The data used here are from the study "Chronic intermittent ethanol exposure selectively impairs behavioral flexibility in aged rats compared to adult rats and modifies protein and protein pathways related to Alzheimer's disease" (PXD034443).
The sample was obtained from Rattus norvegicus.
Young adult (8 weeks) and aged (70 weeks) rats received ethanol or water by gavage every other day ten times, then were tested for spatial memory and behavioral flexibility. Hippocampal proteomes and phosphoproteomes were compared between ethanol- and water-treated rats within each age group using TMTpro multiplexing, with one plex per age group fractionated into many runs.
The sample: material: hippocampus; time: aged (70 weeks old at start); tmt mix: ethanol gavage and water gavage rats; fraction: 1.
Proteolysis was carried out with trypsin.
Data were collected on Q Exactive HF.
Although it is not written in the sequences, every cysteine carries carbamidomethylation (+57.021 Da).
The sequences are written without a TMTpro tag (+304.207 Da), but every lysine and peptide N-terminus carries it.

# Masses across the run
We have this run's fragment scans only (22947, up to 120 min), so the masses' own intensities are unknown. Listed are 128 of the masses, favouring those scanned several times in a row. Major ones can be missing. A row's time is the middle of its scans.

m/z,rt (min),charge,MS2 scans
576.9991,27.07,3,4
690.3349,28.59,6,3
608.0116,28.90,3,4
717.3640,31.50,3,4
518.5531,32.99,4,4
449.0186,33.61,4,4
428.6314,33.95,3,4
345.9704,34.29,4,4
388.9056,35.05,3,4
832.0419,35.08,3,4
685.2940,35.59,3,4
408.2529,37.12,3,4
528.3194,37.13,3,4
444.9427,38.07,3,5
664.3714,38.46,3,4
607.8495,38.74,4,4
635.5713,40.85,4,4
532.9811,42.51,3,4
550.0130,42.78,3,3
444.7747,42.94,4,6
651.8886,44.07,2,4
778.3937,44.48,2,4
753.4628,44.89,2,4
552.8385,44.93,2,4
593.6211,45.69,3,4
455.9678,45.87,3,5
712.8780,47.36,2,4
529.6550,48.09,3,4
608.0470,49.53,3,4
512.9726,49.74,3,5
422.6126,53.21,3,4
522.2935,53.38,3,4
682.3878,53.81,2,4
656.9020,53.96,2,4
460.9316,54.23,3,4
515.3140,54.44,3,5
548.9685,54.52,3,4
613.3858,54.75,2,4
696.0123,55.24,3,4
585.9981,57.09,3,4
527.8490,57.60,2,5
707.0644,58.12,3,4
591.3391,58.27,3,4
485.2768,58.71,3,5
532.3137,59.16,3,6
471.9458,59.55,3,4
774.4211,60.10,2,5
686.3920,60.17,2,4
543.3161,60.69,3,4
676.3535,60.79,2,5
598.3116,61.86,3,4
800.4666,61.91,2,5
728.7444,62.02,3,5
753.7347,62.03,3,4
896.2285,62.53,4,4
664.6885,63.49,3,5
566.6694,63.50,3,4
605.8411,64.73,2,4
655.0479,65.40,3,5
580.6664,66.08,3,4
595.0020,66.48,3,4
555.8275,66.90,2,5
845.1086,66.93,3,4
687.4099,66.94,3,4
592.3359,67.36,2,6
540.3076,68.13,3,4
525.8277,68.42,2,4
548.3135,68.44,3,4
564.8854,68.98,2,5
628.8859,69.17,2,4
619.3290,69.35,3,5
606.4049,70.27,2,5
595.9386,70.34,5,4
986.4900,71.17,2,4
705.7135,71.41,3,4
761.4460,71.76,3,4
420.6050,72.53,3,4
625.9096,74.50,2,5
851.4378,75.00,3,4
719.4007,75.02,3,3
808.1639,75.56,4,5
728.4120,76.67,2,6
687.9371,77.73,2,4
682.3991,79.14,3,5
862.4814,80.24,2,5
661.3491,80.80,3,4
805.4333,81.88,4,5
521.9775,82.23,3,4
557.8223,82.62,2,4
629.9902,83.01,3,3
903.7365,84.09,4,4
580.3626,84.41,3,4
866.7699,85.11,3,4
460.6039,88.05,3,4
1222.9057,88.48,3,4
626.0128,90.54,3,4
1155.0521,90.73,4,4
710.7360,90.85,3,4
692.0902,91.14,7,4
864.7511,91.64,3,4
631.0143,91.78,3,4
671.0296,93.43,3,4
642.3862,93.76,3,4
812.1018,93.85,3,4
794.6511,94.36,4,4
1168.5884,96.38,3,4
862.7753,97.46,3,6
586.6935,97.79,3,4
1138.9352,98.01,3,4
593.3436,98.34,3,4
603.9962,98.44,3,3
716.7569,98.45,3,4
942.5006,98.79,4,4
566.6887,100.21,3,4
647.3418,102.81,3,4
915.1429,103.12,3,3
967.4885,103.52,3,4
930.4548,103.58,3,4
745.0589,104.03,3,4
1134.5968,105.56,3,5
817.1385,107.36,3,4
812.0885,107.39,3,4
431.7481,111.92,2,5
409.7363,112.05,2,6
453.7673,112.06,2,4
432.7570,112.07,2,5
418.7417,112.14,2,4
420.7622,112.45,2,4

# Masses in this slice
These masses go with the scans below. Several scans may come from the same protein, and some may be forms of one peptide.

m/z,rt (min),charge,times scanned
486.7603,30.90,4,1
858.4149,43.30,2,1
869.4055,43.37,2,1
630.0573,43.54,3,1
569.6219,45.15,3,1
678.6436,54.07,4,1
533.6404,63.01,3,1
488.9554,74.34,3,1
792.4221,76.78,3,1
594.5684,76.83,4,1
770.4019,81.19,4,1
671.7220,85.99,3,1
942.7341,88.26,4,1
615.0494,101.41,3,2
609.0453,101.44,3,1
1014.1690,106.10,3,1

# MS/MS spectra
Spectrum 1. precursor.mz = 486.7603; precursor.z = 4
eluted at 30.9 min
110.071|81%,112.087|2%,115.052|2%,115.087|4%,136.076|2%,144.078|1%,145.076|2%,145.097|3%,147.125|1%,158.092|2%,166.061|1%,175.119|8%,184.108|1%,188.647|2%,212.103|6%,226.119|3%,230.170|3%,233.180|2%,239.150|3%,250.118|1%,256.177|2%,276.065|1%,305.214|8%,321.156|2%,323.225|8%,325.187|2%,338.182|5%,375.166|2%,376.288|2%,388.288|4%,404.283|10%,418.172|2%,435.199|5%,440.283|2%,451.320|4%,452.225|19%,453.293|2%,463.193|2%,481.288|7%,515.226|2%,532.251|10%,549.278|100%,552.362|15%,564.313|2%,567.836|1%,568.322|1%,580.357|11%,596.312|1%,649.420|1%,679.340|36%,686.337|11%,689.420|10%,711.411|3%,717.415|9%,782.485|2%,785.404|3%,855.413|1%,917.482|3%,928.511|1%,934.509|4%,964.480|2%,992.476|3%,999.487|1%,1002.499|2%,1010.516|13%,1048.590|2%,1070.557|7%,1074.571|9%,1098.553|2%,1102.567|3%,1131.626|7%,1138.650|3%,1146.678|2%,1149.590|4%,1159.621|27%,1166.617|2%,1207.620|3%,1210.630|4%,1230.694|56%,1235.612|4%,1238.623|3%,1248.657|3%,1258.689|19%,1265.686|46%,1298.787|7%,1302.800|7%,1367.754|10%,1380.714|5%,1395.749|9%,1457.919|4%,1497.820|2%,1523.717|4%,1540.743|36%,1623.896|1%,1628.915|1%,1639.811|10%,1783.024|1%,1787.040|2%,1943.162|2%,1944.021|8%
Ions assigned: 175.119 y1 +R; 338.182 y2 +Y; 452.225 y3 +N; 549.278 y4 +P; 686.337 y5 +H; 785.404 y6 +V; 1010.516 y8 +PQ; 1166.617 y9 +R; 1265.686 y10 +V; 1380.714 y11 +D; 1540.743 y12 +C; 404.283 b1 +V; 564.313 b2 +C; 679.340 b3 +D; 934.509 b5 +VR; 1159.621 b7 +PQ; 1258.689 b8 +V; 1395.749 b9 +H; 158.092 y1-NH3; 321.156 y2-NH3; 435.199 y3-NH3; 532.251 y4-NH3; 1149.590 y9-NH3; 1248.657 y10-NH3; 1523.717 y12-NH3; 917.482 b5-NH3; 376.288 a1; 1131.626 a7; 1230.694 a8; 1367.754 a9; 1944.021 precursor; 184.108 internal PN-CO; 212.103 internal PN; 226.119 internal PQ; 256.177 internal VR; 276.065 internal CD; 325.187 internal PQV; 375.166 internal PNY; 481.288 internal VRPQ; 110.071 H immonium; 112.087 R-NH3 immonium; 136.076 Y immonium; 305.214 cleaved tag
Putative peptide: VCDVRPQVHPNYR
Probability correct: 99%

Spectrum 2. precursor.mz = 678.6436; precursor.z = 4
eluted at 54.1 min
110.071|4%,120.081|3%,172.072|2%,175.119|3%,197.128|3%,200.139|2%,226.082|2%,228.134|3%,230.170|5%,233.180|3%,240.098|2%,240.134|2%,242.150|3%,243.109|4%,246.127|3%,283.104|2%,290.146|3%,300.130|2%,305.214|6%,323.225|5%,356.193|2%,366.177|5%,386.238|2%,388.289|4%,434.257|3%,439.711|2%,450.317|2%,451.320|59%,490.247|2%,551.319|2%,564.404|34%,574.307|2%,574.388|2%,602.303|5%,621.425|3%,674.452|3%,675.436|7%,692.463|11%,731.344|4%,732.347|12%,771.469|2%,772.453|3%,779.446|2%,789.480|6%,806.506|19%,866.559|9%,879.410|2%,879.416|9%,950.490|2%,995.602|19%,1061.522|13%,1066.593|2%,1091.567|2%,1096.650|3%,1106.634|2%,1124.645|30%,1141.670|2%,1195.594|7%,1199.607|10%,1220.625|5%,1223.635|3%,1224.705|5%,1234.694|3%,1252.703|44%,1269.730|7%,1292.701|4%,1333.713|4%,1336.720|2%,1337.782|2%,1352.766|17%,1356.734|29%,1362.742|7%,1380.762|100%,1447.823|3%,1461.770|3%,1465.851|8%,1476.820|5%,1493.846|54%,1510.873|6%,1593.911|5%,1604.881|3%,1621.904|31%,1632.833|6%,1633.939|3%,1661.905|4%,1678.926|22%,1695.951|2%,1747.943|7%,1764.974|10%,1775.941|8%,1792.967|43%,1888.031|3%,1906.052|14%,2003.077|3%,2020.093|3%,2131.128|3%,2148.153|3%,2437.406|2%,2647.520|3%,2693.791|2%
Ions assigned: 451.320 y1 +K; 564.404 y2 +L; 692.463 y3 +Q; 806.506 y4 +N; 434.257 b1 +E; 866.559 b2 +K; 995.602 b3 +E; 1124.645 b4 +E; 1252.703 b5 +Q; 1380.762 b6 +Q; 1493.846 b7 +L; 1621.904 b8 +Q; 1678.926 b9 +G; 1792.967 b10 +N; 1906.052 b11 +I; 2020.093 b12 +N; 2148.153 b13 +Q; 674.452 y3-H2O; 675.436 y3-NH3; 789.480 y4-NH3; 1106.634 b4-H2O; 1234.694 b5-H2O; 1362.742 b6-H2O; 1476.820 b7-NH3; 1604.881 b8-NH3; 1661.905 b9-NH3; 1775.941 b10-NH3; 1888.031 b11-H2O; 2003.077 b12-NH3; 2131.128 b13-NH3; 1096.650 a4; 1224.705 a5; 1352.766 a6; 1465.851 a7; 1593.911 a8; 1764.974 a10; 172.072 internal GN; 200.139 internal NI-CO; 228.134 internal NI; 242.150 internal QL; 243.109 internal NQ; 300.130 internal QGN; 356.193 internal INQ; 305.214 cleaved tag
Putative peptide: EKEEQQLQGNINQLK
Probability correct: 99%

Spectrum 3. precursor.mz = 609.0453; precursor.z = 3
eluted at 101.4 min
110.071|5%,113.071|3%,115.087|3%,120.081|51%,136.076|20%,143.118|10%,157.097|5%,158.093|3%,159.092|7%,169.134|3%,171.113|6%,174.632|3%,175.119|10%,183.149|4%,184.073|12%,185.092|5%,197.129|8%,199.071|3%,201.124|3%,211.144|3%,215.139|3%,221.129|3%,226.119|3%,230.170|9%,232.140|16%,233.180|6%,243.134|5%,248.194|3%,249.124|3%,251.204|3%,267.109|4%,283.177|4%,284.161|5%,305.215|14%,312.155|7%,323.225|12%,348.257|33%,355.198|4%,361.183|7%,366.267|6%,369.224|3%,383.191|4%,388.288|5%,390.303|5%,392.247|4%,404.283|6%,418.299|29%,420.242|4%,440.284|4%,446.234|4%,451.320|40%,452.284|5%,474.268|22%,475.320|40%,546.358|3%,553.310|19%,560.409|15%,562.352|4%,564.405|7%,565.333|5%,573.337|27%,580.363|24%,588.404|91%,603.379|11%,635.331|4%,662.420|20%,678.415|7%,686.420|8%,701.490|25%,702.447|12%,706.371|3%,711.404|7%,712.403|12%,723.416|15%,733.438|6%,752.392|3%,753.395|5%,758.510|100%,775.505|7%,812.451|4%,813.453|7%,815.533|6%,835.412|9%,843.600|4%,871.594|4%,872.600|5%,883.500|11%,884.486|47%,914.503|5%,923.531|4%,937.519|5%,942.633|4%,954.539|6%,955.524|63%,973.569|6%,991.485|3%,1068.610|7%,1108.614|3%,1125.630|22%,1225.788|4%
Ions assigned: 175.119 y1 +R; 232.140 y2 +G; 361.183 y3 +E; 474.268 y4 +I; 573.337 y5 +V; 686.420 y6 +L; 883.500 y8 +NT[-18.0106]; 954.539 y9 +A; 418.299 b1 +L; 475.320 b2 +G; 588.404 b3 +L; 701.490 b4 +L; 758.510 b5 +G; 871.594 b6 +L; 942.633 b7 +A; 158.093 y1-NH3; 937.519 y9-NH3; 390.303 a1; 560.409 a3; 843.600 a6; 305.215 cleaved tag
Putative peptide: LGLLGLANT[-18.0106]LVIEGR
Probability correct: 90%

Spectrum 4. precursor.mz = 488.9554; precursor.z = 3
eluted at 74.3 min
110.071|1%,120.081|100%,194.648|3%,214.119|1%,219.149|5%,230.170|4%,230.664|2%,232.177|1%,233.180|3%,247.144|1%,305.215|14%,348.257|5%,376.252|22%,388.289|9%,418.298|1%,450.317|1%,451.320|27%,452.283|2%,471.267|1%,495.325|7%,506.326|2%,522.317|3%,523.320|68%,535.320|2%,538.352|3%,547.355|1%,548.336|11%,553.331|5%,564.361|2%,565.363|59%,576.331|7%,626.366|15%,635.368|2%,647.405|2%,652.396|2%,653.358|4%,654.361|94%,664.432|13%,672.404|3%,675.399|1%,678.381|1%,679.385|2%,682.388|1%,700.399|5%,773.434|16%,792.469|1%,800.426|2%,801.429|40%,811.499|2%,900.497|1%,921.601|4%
Ions assigned: 451.320 y1 +K; 565.363 y2 +N; 664.432 y3 +V; 811.499 y4 +F; 376.252 b1 +A; 523.320 b2 +F; 654.361 b3 +M; 801.429 b4 +F; 900.497 b5 +V; 547.355 y2-H2O; 548.336 y2-NH3; 647.405 y3-NH3; 348.257 a1; 495.325 a2; 626.366 a3; 773.434 a4; 214.119 internal VN; 219.149 internal FV-CO; 247.144 internal FV; 120.081 F immonium; 305.215 cleaved tag
Putative peptide: AFMFVNK
Probability correct: 99%

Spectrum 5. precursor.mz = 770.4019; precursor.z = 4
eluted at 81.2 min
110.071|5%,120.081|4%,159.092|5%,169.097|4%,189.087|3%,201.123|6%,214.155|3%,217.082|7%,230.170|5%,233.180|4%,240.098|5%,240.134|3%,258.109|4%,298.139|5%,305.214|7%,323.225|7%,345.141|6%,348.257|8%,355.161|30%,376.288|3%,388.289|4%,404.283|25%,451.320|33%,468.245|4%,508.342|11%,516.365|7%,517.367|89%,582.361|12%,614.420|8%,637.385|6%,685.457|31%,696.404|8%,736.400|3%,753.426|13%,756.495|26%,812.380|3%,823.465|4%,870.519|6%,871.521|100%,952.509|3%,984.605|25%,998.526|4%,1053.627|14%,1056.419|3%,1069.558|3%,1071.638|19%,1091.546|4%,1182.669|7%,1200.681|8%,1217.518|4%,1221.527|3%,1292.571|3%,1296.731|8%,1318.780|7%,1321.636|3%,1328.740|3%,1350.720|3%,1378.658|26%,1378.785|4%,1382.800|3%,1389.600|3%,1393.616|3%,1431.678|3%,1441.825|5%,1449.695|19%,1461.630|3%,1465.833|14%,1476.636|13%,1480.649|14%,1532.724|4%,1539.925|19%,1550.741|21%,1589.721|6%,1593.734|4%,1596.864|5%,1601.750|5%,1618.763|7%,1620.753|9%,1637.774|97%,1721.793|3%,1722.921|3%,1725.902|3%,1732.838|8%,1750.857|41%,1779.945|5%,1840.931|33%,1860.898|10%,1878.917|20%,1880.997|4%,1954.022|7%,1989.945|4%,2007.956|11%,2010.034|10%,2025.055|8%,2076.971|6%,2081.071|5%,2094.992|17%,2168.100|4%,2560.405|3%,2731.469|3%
Ions assigned: 451.320 y1 +K; 582.361 y2 +M; 696.404 y3 +N; 753.426 y4 +G; 998.526 y7 +SGT; 1069.558 y8 +A; 1321.636 y10 +TE[+21.9819]; 1378.658 y11 +G; 1449.695 y12 +A; 1550.741 y13 +T; 1637.774 y14 +S; 1750.857 y15 +I; 1878.917 y16 +Q; 2007.956 y17 +E; 2094.992 y18 +S; 404.283 b1 +V; 517.367 b2 +I; 614.420 b3 +P; 685.457 b4 +A; 756.495 b5 +A; 871.521 b6 +D; 984.605 b7 +L; 1071.638 b8 +S; 1200.681 b9 +E; 1328.740 b10 +Q; 1441.825 b11 +I; 2010.034 b17; 2081.071 b18 +A; 2168.100 b19 +S; 736.400 y4-NH3; 1431.678 y12-H2O; 1532.724 y13-H2O; 1620.753 y14-NH3; 1732.838 y15-H2O; 1860.898 y16-H2O; 1989.945 y17-H2O; 2076.971 y18-H2O; 1053.627 b8-H2O; 1182.669 b9-H2O; 376.288 a1; 169.097 internal PA; 189.087 internal ST; 201.123 internal LS; 217.082 internal SE; 240.098 internal EQ-H2O; 240.134 internal PAA; 258.109 internal EQ; 345.141 internal SEQ; 355.161 internal PAAD; 468.245 internal PAADL; 305.214 cleaved tag
Putative peptide: VIPAADLSEQISTAGTEASGTGNMK and a sodium ion in place of a proton (+21.982 Da), position not fixed by the fragments
Probability correct: 90%

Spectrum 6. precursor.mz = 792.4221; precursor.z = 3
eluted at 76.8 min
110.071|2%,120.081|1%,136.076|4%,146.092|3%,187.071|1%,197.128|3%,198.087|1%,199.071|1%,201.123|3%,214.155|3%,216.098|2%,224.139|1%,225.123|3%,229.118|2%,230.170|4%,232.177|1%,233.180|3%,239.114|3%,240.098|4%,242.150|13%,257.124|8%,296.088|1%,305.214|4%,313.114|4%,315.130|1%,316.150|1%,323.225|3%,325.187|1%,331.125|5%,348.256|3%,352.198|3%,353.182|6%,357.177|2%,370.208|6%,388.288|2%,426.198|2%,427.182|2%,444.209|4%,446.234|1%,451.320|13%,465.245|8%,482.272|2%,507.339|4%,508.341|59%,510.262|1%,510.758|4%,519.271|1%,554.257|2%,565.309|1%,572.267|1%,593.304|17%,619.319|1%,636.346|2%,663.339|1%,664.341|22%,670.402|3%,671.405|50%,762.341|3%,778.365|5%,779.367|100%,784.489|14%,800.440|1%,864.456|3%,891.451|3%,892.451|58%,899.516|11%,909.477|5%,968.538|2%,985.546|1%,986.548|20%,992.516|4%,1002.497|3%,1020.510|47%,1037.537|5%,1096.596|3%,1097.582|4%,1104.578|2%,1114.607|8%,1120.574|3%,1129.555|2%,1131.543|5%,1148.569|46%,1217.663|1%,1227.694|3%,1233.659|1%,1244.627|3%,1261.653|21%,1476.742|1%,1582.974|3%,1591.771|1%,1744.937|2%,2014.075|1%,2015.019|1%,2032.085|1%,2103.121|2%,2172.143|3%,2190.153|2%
Ions assigned: 451.320 y1 +K; 508.341 y2 +G; 671.405 y3 +Y; 784.489 y4 +L; 899.516 y5 +D; 986.548 y6 +S; 1114.607 y7 +Q; 1227.694 y8 +L; 465.245 b1 +C; 593.304 b2 +Q; 664.341 b3 +A; 779.367 b4 +D; 892.451 b5 +L; 1020.510 b6 +Q; 1148.569 b7 +Q; 1261.653 b8 +L; 1476.742 b10 +QS; 1591.771 b11 +D; 968.538 y6-H2O; 1096.596 y7-H2O; 1097.582 y7-NH3; 762.341 b4-NH3; 1002.497 b6-H2O; 1131.543 b7-NH3; 1244.627 b8-NH3; 565.309 a2; 636.346 a3; 864.456 a5; 992.516 a6; 1120.574 a7; 1233.659 a8; 187.071 internal AD; 198.087 internal QS-H2O; 201.123 internal DL-CO; 214.155 internal LQ-CO; 216.098 internal QS; 229.118 internal DL; 242.150 internal LQ; 257.124 internal QQ; 313.114 internal QSD-H2O; 315.130 internal QAD; 316.150 internal SDL; 331.125 internal QSD; 357.177 internal DLQ; 370.208 internal LQQ; 444.209 internal LQSD; 136.076 Y immonium; 305.214 cleaved tag
Putative peptide: CQADLQQLQSDLYGK
Probability correct: 99%

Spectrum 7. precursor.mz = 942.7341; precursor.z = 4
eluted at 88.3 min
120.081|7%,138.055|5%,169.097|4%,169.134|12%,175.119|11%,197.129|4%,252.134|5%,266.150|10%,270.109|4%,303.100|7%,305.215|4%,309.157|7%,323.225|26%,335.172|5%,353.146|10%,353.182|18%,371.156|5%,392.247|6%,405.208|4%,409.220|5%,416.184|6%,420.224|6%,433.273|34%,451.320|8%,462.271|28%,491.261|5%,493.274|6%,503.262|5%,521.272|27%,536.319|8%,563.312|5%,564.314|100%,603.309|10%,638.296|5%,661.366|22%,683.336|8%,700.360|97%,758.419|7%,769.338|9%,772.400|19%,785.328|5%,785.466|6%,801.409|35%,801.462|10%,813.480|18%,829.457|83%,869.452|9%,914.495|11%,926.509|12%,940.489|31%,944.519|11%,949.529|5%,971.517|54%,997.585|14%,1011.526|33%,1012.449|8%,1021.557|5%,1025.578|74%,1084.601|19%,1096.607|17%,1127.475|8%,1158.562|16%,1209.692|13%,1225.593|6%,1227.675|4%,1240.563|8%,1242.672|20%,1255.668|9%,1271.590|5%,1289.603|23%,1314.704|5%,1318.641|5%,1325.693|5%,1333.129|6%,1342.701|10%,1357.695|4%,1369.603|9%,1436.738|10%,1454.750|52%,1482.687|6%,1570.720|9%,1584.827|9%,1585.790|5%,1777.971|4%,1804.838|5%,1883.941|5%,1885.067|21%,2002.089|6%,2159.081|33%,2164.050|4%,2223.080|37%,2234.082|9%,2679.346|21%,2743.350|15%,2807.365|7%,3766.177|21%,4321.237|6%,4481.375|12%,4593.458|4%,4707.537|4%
Ions assigned: 175.119 y1 +R; 405.208 y3 +TE; 603.309 y5 +PT; 700.360 y6 +P; 801.409 y7 +T; 914.495 y8 +L; 971.517 y9 +G; 1084.601 y10 +L; 1242.672 y12 +GT; 1357.695 y13 +D; 1454.750 y14 +P; 1585.790 y15 +M; 2223.080 y22; 2743.350 y28; 433.273 b2 +GA; 564.314 b3 +M; 661.366 b4 +P; 758.419 b5 +P; 829.457 b6 +A; 926.509 b7 +P; 1025.578 b8 +V; 683.336 y6-NH3; 1436.738 y14-H2O; 2159.081 y22-CH4SO; 2679.346 y28-CH4SO; 536.319 a3; 801.462 a6; 997.585 a8; 169.097 internal PA; 169.134 internal PV-CO; 197.129 internal PV; 252.134 internal PPG; 266.150 internal PPA; 270.109 internal PDG; 353.182 internal PPGT; 371.156 internal PDGT; 420.224 internal PAPPG; 462.271 internal PPAPV; 491.261 internal PPGPAA; 521.272 internal PPGTPA; 305.215 cleaved tag
Putative peptide: GAMPPAPVPPGTPAPPGPAAM[+15.9949]MPDGTLGLTPPTTER
Probability correct: 85%
Could also be: GAMPPAPVPPGTPAPPGPAAMM[+15.9949]PDGTLGLTPPTTER - 10%
The doubt is over which residue is modified.

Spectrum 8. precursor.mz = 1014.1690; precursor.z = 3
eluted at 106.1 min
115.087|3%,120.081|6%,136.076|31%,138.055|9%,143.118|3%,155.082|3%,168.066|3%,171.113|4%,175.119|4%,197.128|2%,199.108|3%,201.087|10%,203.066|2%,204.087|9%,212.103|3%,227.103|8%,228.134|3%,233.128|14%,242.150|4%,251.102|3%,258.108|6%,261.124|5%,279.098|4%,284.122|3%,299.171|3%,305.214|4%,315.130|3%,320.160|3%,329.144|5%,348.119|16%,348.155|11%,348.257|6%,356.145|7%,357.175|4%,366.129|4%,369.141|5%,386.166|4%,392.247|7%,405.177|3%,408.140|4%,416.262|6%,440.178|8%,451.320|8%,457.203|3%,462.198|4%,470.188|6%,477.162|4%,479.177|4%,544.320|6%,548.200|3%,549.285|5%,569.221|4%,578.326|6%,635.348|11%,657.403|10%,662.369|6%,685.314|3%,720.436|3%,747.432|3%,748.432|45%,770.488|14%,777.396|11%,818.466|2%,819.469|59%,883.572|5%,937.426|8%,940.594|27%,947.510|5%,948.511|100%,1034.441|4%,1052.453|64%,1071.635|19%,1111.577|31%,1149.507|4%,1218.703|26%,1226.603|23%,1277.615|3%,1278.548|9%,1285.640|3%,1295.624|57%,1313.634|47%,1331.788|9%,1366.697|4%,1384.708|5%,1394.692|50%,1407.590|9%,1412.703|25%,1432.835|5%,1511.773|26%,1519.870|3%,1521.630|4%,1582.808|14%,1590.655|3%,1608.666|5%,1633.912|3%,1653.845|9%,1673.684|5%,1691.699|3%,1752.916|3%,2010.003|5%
Ions assigned: 175.119 y1 +R; 416.262 y4 +GLA; 544.320 y5 +Q; 657.403 y6 +I; 770.488 y7 +L; 883.572 y8 +I; 940.594 y9 +G; 1071.635 y10 +M; 1218.703 y11 +F; 1331.788 y12 +L; 1432.835 y13 +T; 1519.870 y14 +S; 1633.912 y15 +N; 549.285 b2 +ED; 662.369 b3 +L; 777.396 b4 +D; 937.426 b5 +C; 1052.453 b6 +D; 1149.507 b7 +P; 1278.548 b8 +E; 1407.590 b9 +E; 1521.630 b10 +N; 1608.666 b11 +S; 1295.624 y23-NH3(2+); 1034.441 b6-H2O; 1590.655 b11-H2O; 1691.699 b12-H2O; 242.150 internal GLA; 299.171 internal IQG; 356.145 internal PEE; 470.188 internal PEEN; 120.081 F immonium; 305.214 cleaved tag
Putative peptide: EDLDCDPEENSTLFMGILIQGLAR
Probability correct: 99%

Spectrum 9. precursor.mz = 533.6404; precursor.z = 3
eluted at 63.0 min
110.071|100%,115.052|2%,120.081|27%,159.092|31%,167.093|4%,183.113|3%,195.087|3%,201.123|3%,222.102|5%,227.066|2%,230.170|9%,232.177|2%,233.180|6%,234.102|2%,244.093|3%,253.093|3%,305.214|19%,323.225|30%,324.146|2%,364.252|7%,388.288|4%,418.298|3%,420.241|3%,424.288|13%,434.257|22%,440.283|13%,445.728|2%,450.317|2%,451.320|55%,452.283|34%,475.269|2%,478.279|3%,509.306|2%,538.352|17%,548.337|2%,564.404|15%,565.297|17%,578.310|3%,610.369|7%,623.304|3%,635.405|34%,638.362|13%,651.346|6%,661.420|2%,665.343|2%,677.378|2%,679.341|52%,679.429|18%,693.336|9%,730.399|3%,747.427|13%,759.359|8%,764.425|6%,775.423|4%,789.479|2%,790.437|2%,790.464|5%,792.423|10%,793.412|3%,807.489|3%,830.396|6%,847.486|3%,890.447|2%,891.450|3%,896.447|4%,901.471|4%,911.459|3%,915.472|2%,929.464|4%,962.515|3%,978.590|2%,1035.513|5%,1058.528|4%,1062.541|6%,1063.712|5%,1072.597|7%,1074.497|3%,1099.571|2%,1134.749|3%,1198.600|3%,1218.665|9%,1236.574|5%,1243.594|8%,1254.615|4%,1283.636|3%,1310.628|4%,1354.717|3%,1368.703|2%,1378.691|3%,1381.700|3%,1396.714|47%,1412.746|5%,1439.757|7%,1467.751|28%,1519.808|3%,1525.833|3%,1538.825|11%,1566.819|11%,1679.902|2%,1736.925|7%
Ions assigned: 451.320 y1 +K; 564.404 y2 +I; 679.429 y3 +D; 807.489 y4 +Q; 434.257 b1 +E; 565.297 b2 +M; 679.341 b3 +N; 792.423 b4 +L; 1035.513 b6 +QD; 661.420 y3-H2O; 789.479 y4-H2O; 790.464 y4-NH3; 651.346 a3; 764.425 a4; 305.214 cleaved tag
Putative peptide: EMNLQDIK
Probability correct: 99%

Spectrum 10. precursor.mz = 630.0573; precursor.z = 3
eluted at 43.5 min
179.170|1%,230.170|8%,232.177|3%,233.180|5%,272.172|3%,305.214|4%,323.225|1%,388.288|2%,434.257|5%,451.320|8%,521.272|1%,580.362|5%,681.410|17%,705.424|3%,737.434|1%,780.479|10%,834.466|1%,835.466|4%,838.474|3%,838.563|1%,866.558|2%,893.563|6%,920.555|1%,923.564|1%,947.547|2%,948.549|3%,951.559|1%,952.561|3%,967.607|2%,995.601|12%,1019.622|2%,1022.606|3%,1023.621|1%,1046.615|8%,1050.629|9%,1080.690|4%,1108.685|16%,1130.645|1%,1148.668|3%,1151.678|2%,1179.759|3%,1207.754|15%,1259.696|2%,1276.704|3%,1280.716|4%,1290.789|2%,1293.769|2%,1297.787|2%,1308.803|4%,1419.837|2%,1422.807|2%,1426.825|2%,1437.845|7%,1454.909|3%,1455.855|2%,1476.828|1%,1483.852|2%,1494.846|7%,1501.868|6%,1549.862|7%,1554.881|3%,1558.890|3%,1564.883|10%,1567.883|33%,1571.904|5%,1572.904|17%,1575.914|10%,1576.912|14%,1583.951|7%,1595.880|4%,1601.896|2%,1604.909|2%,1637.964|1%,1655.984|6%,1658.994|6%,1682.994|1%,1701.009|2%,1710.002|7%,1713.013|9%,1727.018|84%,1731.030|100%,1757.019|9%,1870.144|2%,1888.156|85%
Ions assigned: 451.320 y1 +K; 580.362 y2 +E; 681.410 y3 +T; 780.479 y4 +V; 893.563 y5 +L; 1022.606 y6 +E; 1454.909 y7 +K; 434.257 b1 +E; 866.558 b2 +K; 995.601 b3 +E; 1108.685 b4 +L; 1207.754 b5 +V; 1308.803 b6 +T; 1437.845 b7 +E; 1290.789 b6-H2O; 1419.837 b7-H2O; 838.563 a2; 967.607 a3; 1080.690 a4; 1179.759 a5; 1888.156 precursor; 305.214 cleaved tag
Putative peptide: EKELVTEK
Probability correct: 99%

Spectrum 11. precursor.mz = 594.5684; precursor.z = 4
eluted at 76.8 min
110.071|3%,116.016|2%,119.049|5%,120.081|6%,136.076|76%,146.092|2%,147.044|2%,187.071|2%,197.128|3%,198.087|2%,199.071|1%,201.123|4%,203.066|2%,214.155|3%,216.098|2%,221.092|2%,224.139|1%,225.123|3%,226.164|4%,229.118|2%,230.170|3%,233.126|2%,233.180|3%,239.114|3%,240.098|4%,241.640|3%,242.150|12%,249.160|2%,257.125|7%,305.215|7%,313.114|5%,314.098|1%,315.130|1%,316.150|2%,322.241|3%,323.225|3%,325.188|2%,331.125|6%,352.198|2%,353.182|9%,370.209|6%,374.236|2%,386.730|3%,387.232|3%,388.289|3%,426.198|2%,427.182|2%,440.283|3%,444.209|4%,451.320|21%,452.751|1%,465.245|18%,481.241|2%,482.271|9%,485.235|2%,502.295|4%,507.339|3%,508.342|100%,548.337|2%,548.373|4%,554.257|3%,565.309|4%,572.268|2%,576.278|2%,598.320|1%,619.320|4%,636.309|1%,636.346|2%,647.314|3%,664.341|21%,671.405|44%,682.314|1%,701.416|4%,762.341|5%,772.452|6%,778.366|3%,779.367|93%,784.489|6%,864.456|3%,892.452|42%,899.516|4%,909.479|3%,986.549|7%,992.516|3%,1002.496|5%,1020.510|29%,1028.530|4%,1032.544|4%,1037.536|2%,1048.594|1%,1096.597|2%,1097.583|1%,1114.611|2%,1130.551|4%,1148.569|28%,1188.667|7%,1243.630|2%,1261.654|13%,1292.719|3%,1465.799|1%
Same neutral mass as scan 6, at another charge and at about the same time. Shared peaks include scan 6's b8, y1, y2, y3, y4, y5, y6 and y7.
Ions assigned: 451.320 y1 +K; 226.164 y1(2+); 508.342 y2 +G; 671.405 y3 +Y; 784.489 y4 +L; 899.516 y5 +D; 986.549 y6 +S; 1114.611 y7 +Q; 465.245 b1 +C; 664.341 b3 +QA; 779.367 b4 +D; 892.452 b5 +L; 1020.510 b6 +Q; 1148.569 b7 +Q; 1261.654 b8 +L; 1096.597 y7-H2O; 1097.583 y7-NH3; 1465.799 y10-H2O; 576.278 b2-NH3; 647.314 b3-NH3; 762.341 b4-NH3; 1002.496 b6-H2O; 1130.551 b7-H2O; 565.309 a2; 636.346 a3; 864.456 a5; 992.516 a6; 187.071 internal AD; 198.087 internal QS-H2O; 201.123 internal DL-CO; 203.066 internal SD; 214.155 internal LQ-CO; 216.098 internal QS; 221.092 internal YG; 229.118 internal DL; 242.150 internal LQ; 257.125 internal QQ; 313.114 internal QSD-H2O; 315.130 internal QAD; 316.150 internal SDL; 331.125 internal QSD; 370.209 internal LQQ; 444.209 internal LQSD; 485.235 internal DLQQ; 136.076 Y immonium; 305.215 cleaved tag
Putative peptide: CQADLQQLQSDLYGK
Probability correct: 99%

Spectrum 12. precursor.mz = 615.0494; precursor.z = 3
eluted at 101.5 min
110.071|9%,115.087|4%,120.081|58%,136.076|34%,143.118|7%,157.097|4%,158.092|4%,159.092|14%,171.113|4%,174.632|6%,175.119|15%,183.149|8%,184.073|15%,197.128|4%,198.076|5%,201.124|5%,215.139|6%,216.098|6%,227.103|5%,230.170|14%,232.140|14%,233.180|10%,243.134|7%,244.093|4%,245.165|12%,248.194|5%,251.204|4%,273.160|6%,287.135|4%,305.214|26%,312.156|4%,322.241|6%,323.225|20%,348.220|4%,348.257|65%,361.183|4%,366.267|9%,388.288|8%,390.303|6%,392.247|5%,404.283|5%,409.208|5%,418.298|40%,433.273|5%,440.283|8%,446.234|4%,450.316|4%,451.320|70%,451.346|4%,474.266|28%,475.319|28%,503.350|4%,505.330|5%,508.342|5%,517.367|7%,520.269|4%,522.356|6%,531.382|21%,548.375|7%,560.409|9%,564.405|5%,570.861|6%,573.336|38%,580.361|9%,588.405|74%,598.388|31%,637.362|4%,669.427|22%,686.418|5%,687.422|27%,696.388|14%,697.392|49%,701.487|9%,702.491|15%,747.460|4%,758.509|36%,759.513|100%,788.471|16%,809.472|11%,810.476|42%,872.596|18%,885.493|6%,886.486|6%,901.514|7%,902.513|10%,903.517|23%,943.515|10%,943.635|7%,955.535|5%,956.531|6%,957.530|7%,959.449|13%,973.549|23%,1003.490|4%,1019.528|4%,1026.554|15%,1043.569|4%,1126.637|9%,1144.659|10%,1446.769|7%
Relative to scan 3, the neutral mass is about 18.01 Da heavier. The peaks in common include that scan's b4, b5, y1, y2, y3, y4, y5 and y6. Shifted by that mass: scan 3's y8 to 901.514.
Ions assigned: 175.119 y1 +R; 232.140 y2 +G; 361.183 y3 +E; 474.266 y4 +I; 573.336 y5 +V; 686.418 y6 +L; 901.514 y8 +NT; 418.298 b1 +L; 475.319 b2 +G; 588.405 b3 +L; 701.487 b4 +L; 758.509 b5 +G; 158.092 y1-NH3; 390.303 a1; 560.409 a3; 287.135 internal ANT; 305.214 cleaved tag
Putative peptide: LGLLGLANTLVIEGR
Probability correct: 99%

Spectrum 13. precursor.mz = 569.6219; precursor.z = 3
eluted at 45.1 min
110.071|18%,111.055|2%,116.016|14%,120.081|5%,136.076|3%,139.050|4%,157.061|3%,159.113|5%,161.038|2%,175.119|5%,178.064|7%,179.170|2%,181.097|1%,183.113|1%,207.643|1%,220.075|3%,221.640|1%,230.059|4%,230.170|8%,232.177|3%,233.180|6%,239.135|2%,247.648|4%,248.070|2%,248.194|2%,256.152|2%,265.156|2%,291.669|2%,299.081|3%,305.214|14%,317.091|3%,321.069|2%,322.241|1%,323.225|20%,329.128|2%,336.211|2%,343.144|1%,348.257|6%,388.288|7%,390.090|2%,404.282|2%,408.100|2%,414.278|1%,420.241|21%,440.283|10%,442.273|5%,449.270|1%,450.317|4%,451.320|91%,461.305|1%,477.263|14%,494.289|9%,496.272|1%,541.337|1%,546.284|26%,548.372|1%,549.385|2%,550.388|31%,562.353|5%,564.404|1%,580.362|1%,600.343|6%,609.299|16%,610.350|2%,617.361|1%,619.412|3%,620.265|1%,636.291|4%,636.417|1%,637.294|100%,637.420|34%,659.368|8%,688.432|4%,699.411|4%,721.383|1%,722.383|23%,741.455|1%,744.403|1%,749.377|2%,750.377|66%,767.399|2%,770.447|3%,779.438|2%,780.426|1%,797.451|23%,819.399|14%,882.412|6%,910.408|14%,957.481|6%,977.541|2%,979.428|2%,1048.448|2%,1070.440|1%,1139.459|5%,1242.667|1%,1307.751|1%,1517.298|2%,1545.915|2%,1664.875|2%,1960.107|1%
Ions assigned: 451.320 y1 +K; 550.388 y2 +V; 797.451 y4 +SC; 420.241 b1 +D; 910.408 b7; 779.438 y4-H2O; 780.426 y4-NH3; 979.428 b8-H2O; 1139.459 b9-H2O; 882.412 a7; 305.214 cleaved tag
Putative peptide: DSSDGSGSCVK
Probability correct: 55%

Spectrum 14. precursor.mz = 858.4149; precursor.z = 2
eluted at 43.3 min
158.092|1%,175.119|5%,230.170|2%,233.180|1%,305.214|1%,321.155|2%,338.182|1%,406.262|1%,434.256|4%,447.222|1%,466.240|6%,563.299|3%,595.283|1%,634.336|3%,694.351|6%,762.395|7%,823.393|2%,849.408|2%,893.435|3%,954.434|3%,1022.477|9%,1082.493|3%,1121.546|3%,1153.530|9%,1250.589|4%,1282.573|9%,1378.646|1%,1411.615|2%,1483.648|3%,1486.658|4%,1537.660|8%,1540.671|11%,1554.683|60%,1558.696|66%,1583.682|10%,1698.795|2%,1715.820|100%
Ions assigned: 175.119 y1 +R; 338.182 y2 +Y; 466.240 y3 +Q; 595.283 y4 +E; 694.351 y5 +V; 823.393 y6 +E; 954.434 y7 +M; 1082.493 y8 +Q; 1153.530 y9 +A; 1282.573 y10 +E; 434.256 b1 +E; 563.299 b2 +E; 634.336 b3 +A; 762.395 b4 +Q; 893.435 b5 +M; 1022.477 b6 +E; 1121.546 b7 +V; 1250.589 b8 +E; 1378.646 b9 +Q; 158.092 y1-NH3; 321.155 y2-NH3; 406.262 a1; 849.408 precursor-H2O(2+); 1715.820 precursor; 305.214 cleaved tag
Putative peptide: EEAQMEVEQYR
Probability correct: 99%

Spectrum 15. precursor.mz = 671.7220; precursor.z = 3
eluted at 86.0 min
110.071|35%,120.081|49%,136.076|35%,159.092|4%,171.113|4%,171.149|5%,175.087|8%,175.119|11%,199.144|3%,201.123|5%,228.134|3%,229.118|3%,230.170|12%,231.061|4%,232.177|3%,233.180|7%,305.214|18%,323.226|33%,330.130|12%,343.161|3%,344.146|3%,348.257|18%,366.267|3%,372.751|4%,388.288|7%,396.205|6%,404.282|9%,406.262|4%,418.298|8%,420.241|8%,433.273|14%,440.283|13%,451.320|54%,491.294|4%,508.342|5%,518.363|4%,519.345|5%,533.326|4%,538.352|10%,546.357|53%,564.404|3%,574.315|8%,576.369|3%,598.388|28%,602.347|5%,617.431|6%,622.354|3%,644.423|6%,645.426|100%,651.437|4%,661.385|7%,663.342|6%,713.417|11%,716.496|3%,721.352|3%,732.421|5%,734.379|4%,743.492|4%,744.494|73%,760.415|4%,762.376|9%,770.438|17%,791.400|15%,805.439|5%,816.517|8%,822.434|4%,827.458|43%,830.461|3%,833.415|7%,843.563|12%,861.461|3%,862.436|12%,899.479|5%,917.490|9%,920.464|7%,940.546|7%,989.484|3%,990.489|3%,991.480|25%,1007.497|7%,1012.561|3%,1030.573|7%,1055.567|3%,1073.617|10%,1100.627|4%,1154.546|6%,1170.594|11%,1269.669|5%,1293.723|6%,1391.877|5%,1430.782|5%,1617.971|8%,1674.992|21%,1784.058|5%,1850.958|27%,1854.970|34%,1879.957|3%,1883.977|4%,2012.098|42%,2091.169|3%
Ions assigned: 451.320 y1 +K; 598.388 y2 +F; 713.417 y3 +D; 770.438 y4 +G; 827.458 y5 +G; 940.546 y6 +L; 1055.567 y7 +D; 1170.594 y8 +N[+0.9840]; 1269.669 y9 +V; 433.273 b2 +GA; 546.357 b3 +L; 645.426 b4 +V; 744.494 b5 +V; 843.563 b6 +V; 1073.617 b8 +N[+0.9840]D; 518.363 a3; 617.431 a4; 716.496 a5; 171.113 internal LG; 171.149 internal VV-CO; 199.144 internal VV; 201.123 internal DL-CO; 228.134 internal LGG; 229.118 internal DL; 231.061 internal N[+0.9840]D; 330.130 internal VN[+0.9840]D; 343.161 internal DLGG; 344.146 internal N[+0.9840]DL; 120.081 F immonium; 305.214 cleaved tag
Putative peptide: GALVVVN[+0.9840]DLGGDFK
Probability correct: 99%

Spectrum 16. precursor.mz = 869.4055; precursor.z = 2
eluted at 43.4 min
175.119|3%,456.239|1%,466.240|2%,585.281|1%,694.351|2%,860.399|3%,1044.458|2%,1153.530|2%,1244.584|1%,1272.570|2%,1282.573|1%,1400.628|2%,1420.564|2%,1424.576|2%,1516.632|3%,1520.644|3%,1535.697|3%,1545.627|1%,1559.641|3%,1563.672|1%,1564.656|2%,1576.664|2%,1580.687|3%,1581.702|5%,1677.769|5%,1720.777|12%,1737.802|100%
Ions assigned: 175.119 y1 +R; 466.240 y3 +QY; 694.351 y5 +VE; 1153.530 y9; 1282.573 y10 +E; 456.239 b1 +E[+21.9819]; 585.281 b2 +E; 1044.458 b6; 1272.570 b8 +VE; 1400.628 b9 +Q; 860.399 precursor-H2O(2+); 1737.802 precursor
Putative peptide: EEAQMEVEQYR with a sodium ion in place of a proton (+21.982 Da) (unlocalised)
Probability correct: 40%

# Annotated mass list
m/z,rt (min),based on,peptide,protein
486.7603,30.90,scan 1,VCDVRPQVHPNYR,Atp6v1g2
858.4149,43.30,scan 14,EEAQMEVEQYR,Atp6v1g2
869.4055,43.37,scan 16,EEAQMEVEQYR with a sodium ion in place of a proton (+21.982 Da); the site is not settled (only a guess),"Atp6v1g2, if the peptide is right"
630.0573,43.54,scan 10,EKELVTEK,Eea1
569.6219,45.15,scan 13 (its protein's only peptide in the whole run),DSSDGSGSCVK (uncertain),"Zan, if the peptide is right (rests on one peptide)"
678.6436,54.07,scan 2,EKEEQQLQGNINQLK,Eea1
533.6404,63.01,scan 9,EMNLQDIK,Exoc4
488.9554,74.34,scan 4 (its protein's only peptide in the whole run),AFMFVNK,Spart (rests on one peptide)
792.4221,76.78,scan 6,CQADLQQLQSDLYGK,Eea1
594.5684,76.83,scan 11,CQADLQQLQSDLYGK,Eea1
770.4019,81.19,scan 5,VIPAADLSEQISTAGTEASGTGNMK + a sodium ion in place of a proton (+21.982 Da) (site open),Pygm
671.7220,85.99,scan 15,GALVVVN[+0.9840]DLGGDFK,Hsd17b4
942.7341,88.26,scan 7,GAMPPAPVPPGTPAPPGPAAM[+15.9949]MPDGTLGLTPPTTER (site uncertain),Nono
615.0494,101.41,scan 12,LGLLGLANTLVIEGR,Hsd17b4
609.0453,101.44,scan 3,LGLLGLANT[-18.0106]LVIEGR,Hsd17b4
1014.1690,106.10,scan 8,EDLDCDPEENSTLFMGILIQGLAR,Exoc4

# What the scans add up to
- Scans 1 and 14: 2 peptides of V-type proton ATPase subunit G (Atp6v1g2, F7EMR7). These scans cover residues 38-48 and 103-115 of its 118 residues. Scan 16 may belong here too.
- Scans 2, 6, 10 and 11: 3 peptides of Early endosome antigen 1 (Eea1, A0A8I6AIN6). These scans cover residues 1098-1112, 1171-1185 and 1263-1270 of its 1558 residues.
- Scans 3, 12 and 15: 2 peptides of Peroxisomal multifunctional enzyme type 2 (Hsd17b4, P97852). These scans cover residues 33-46 and 169-183 of its 735 residues.
- Scans 8 and 9: 2 peptides of Exocyst complex component 4 (Exoc4, Q62824). These scans cover residues 258-289 of its 975 residues.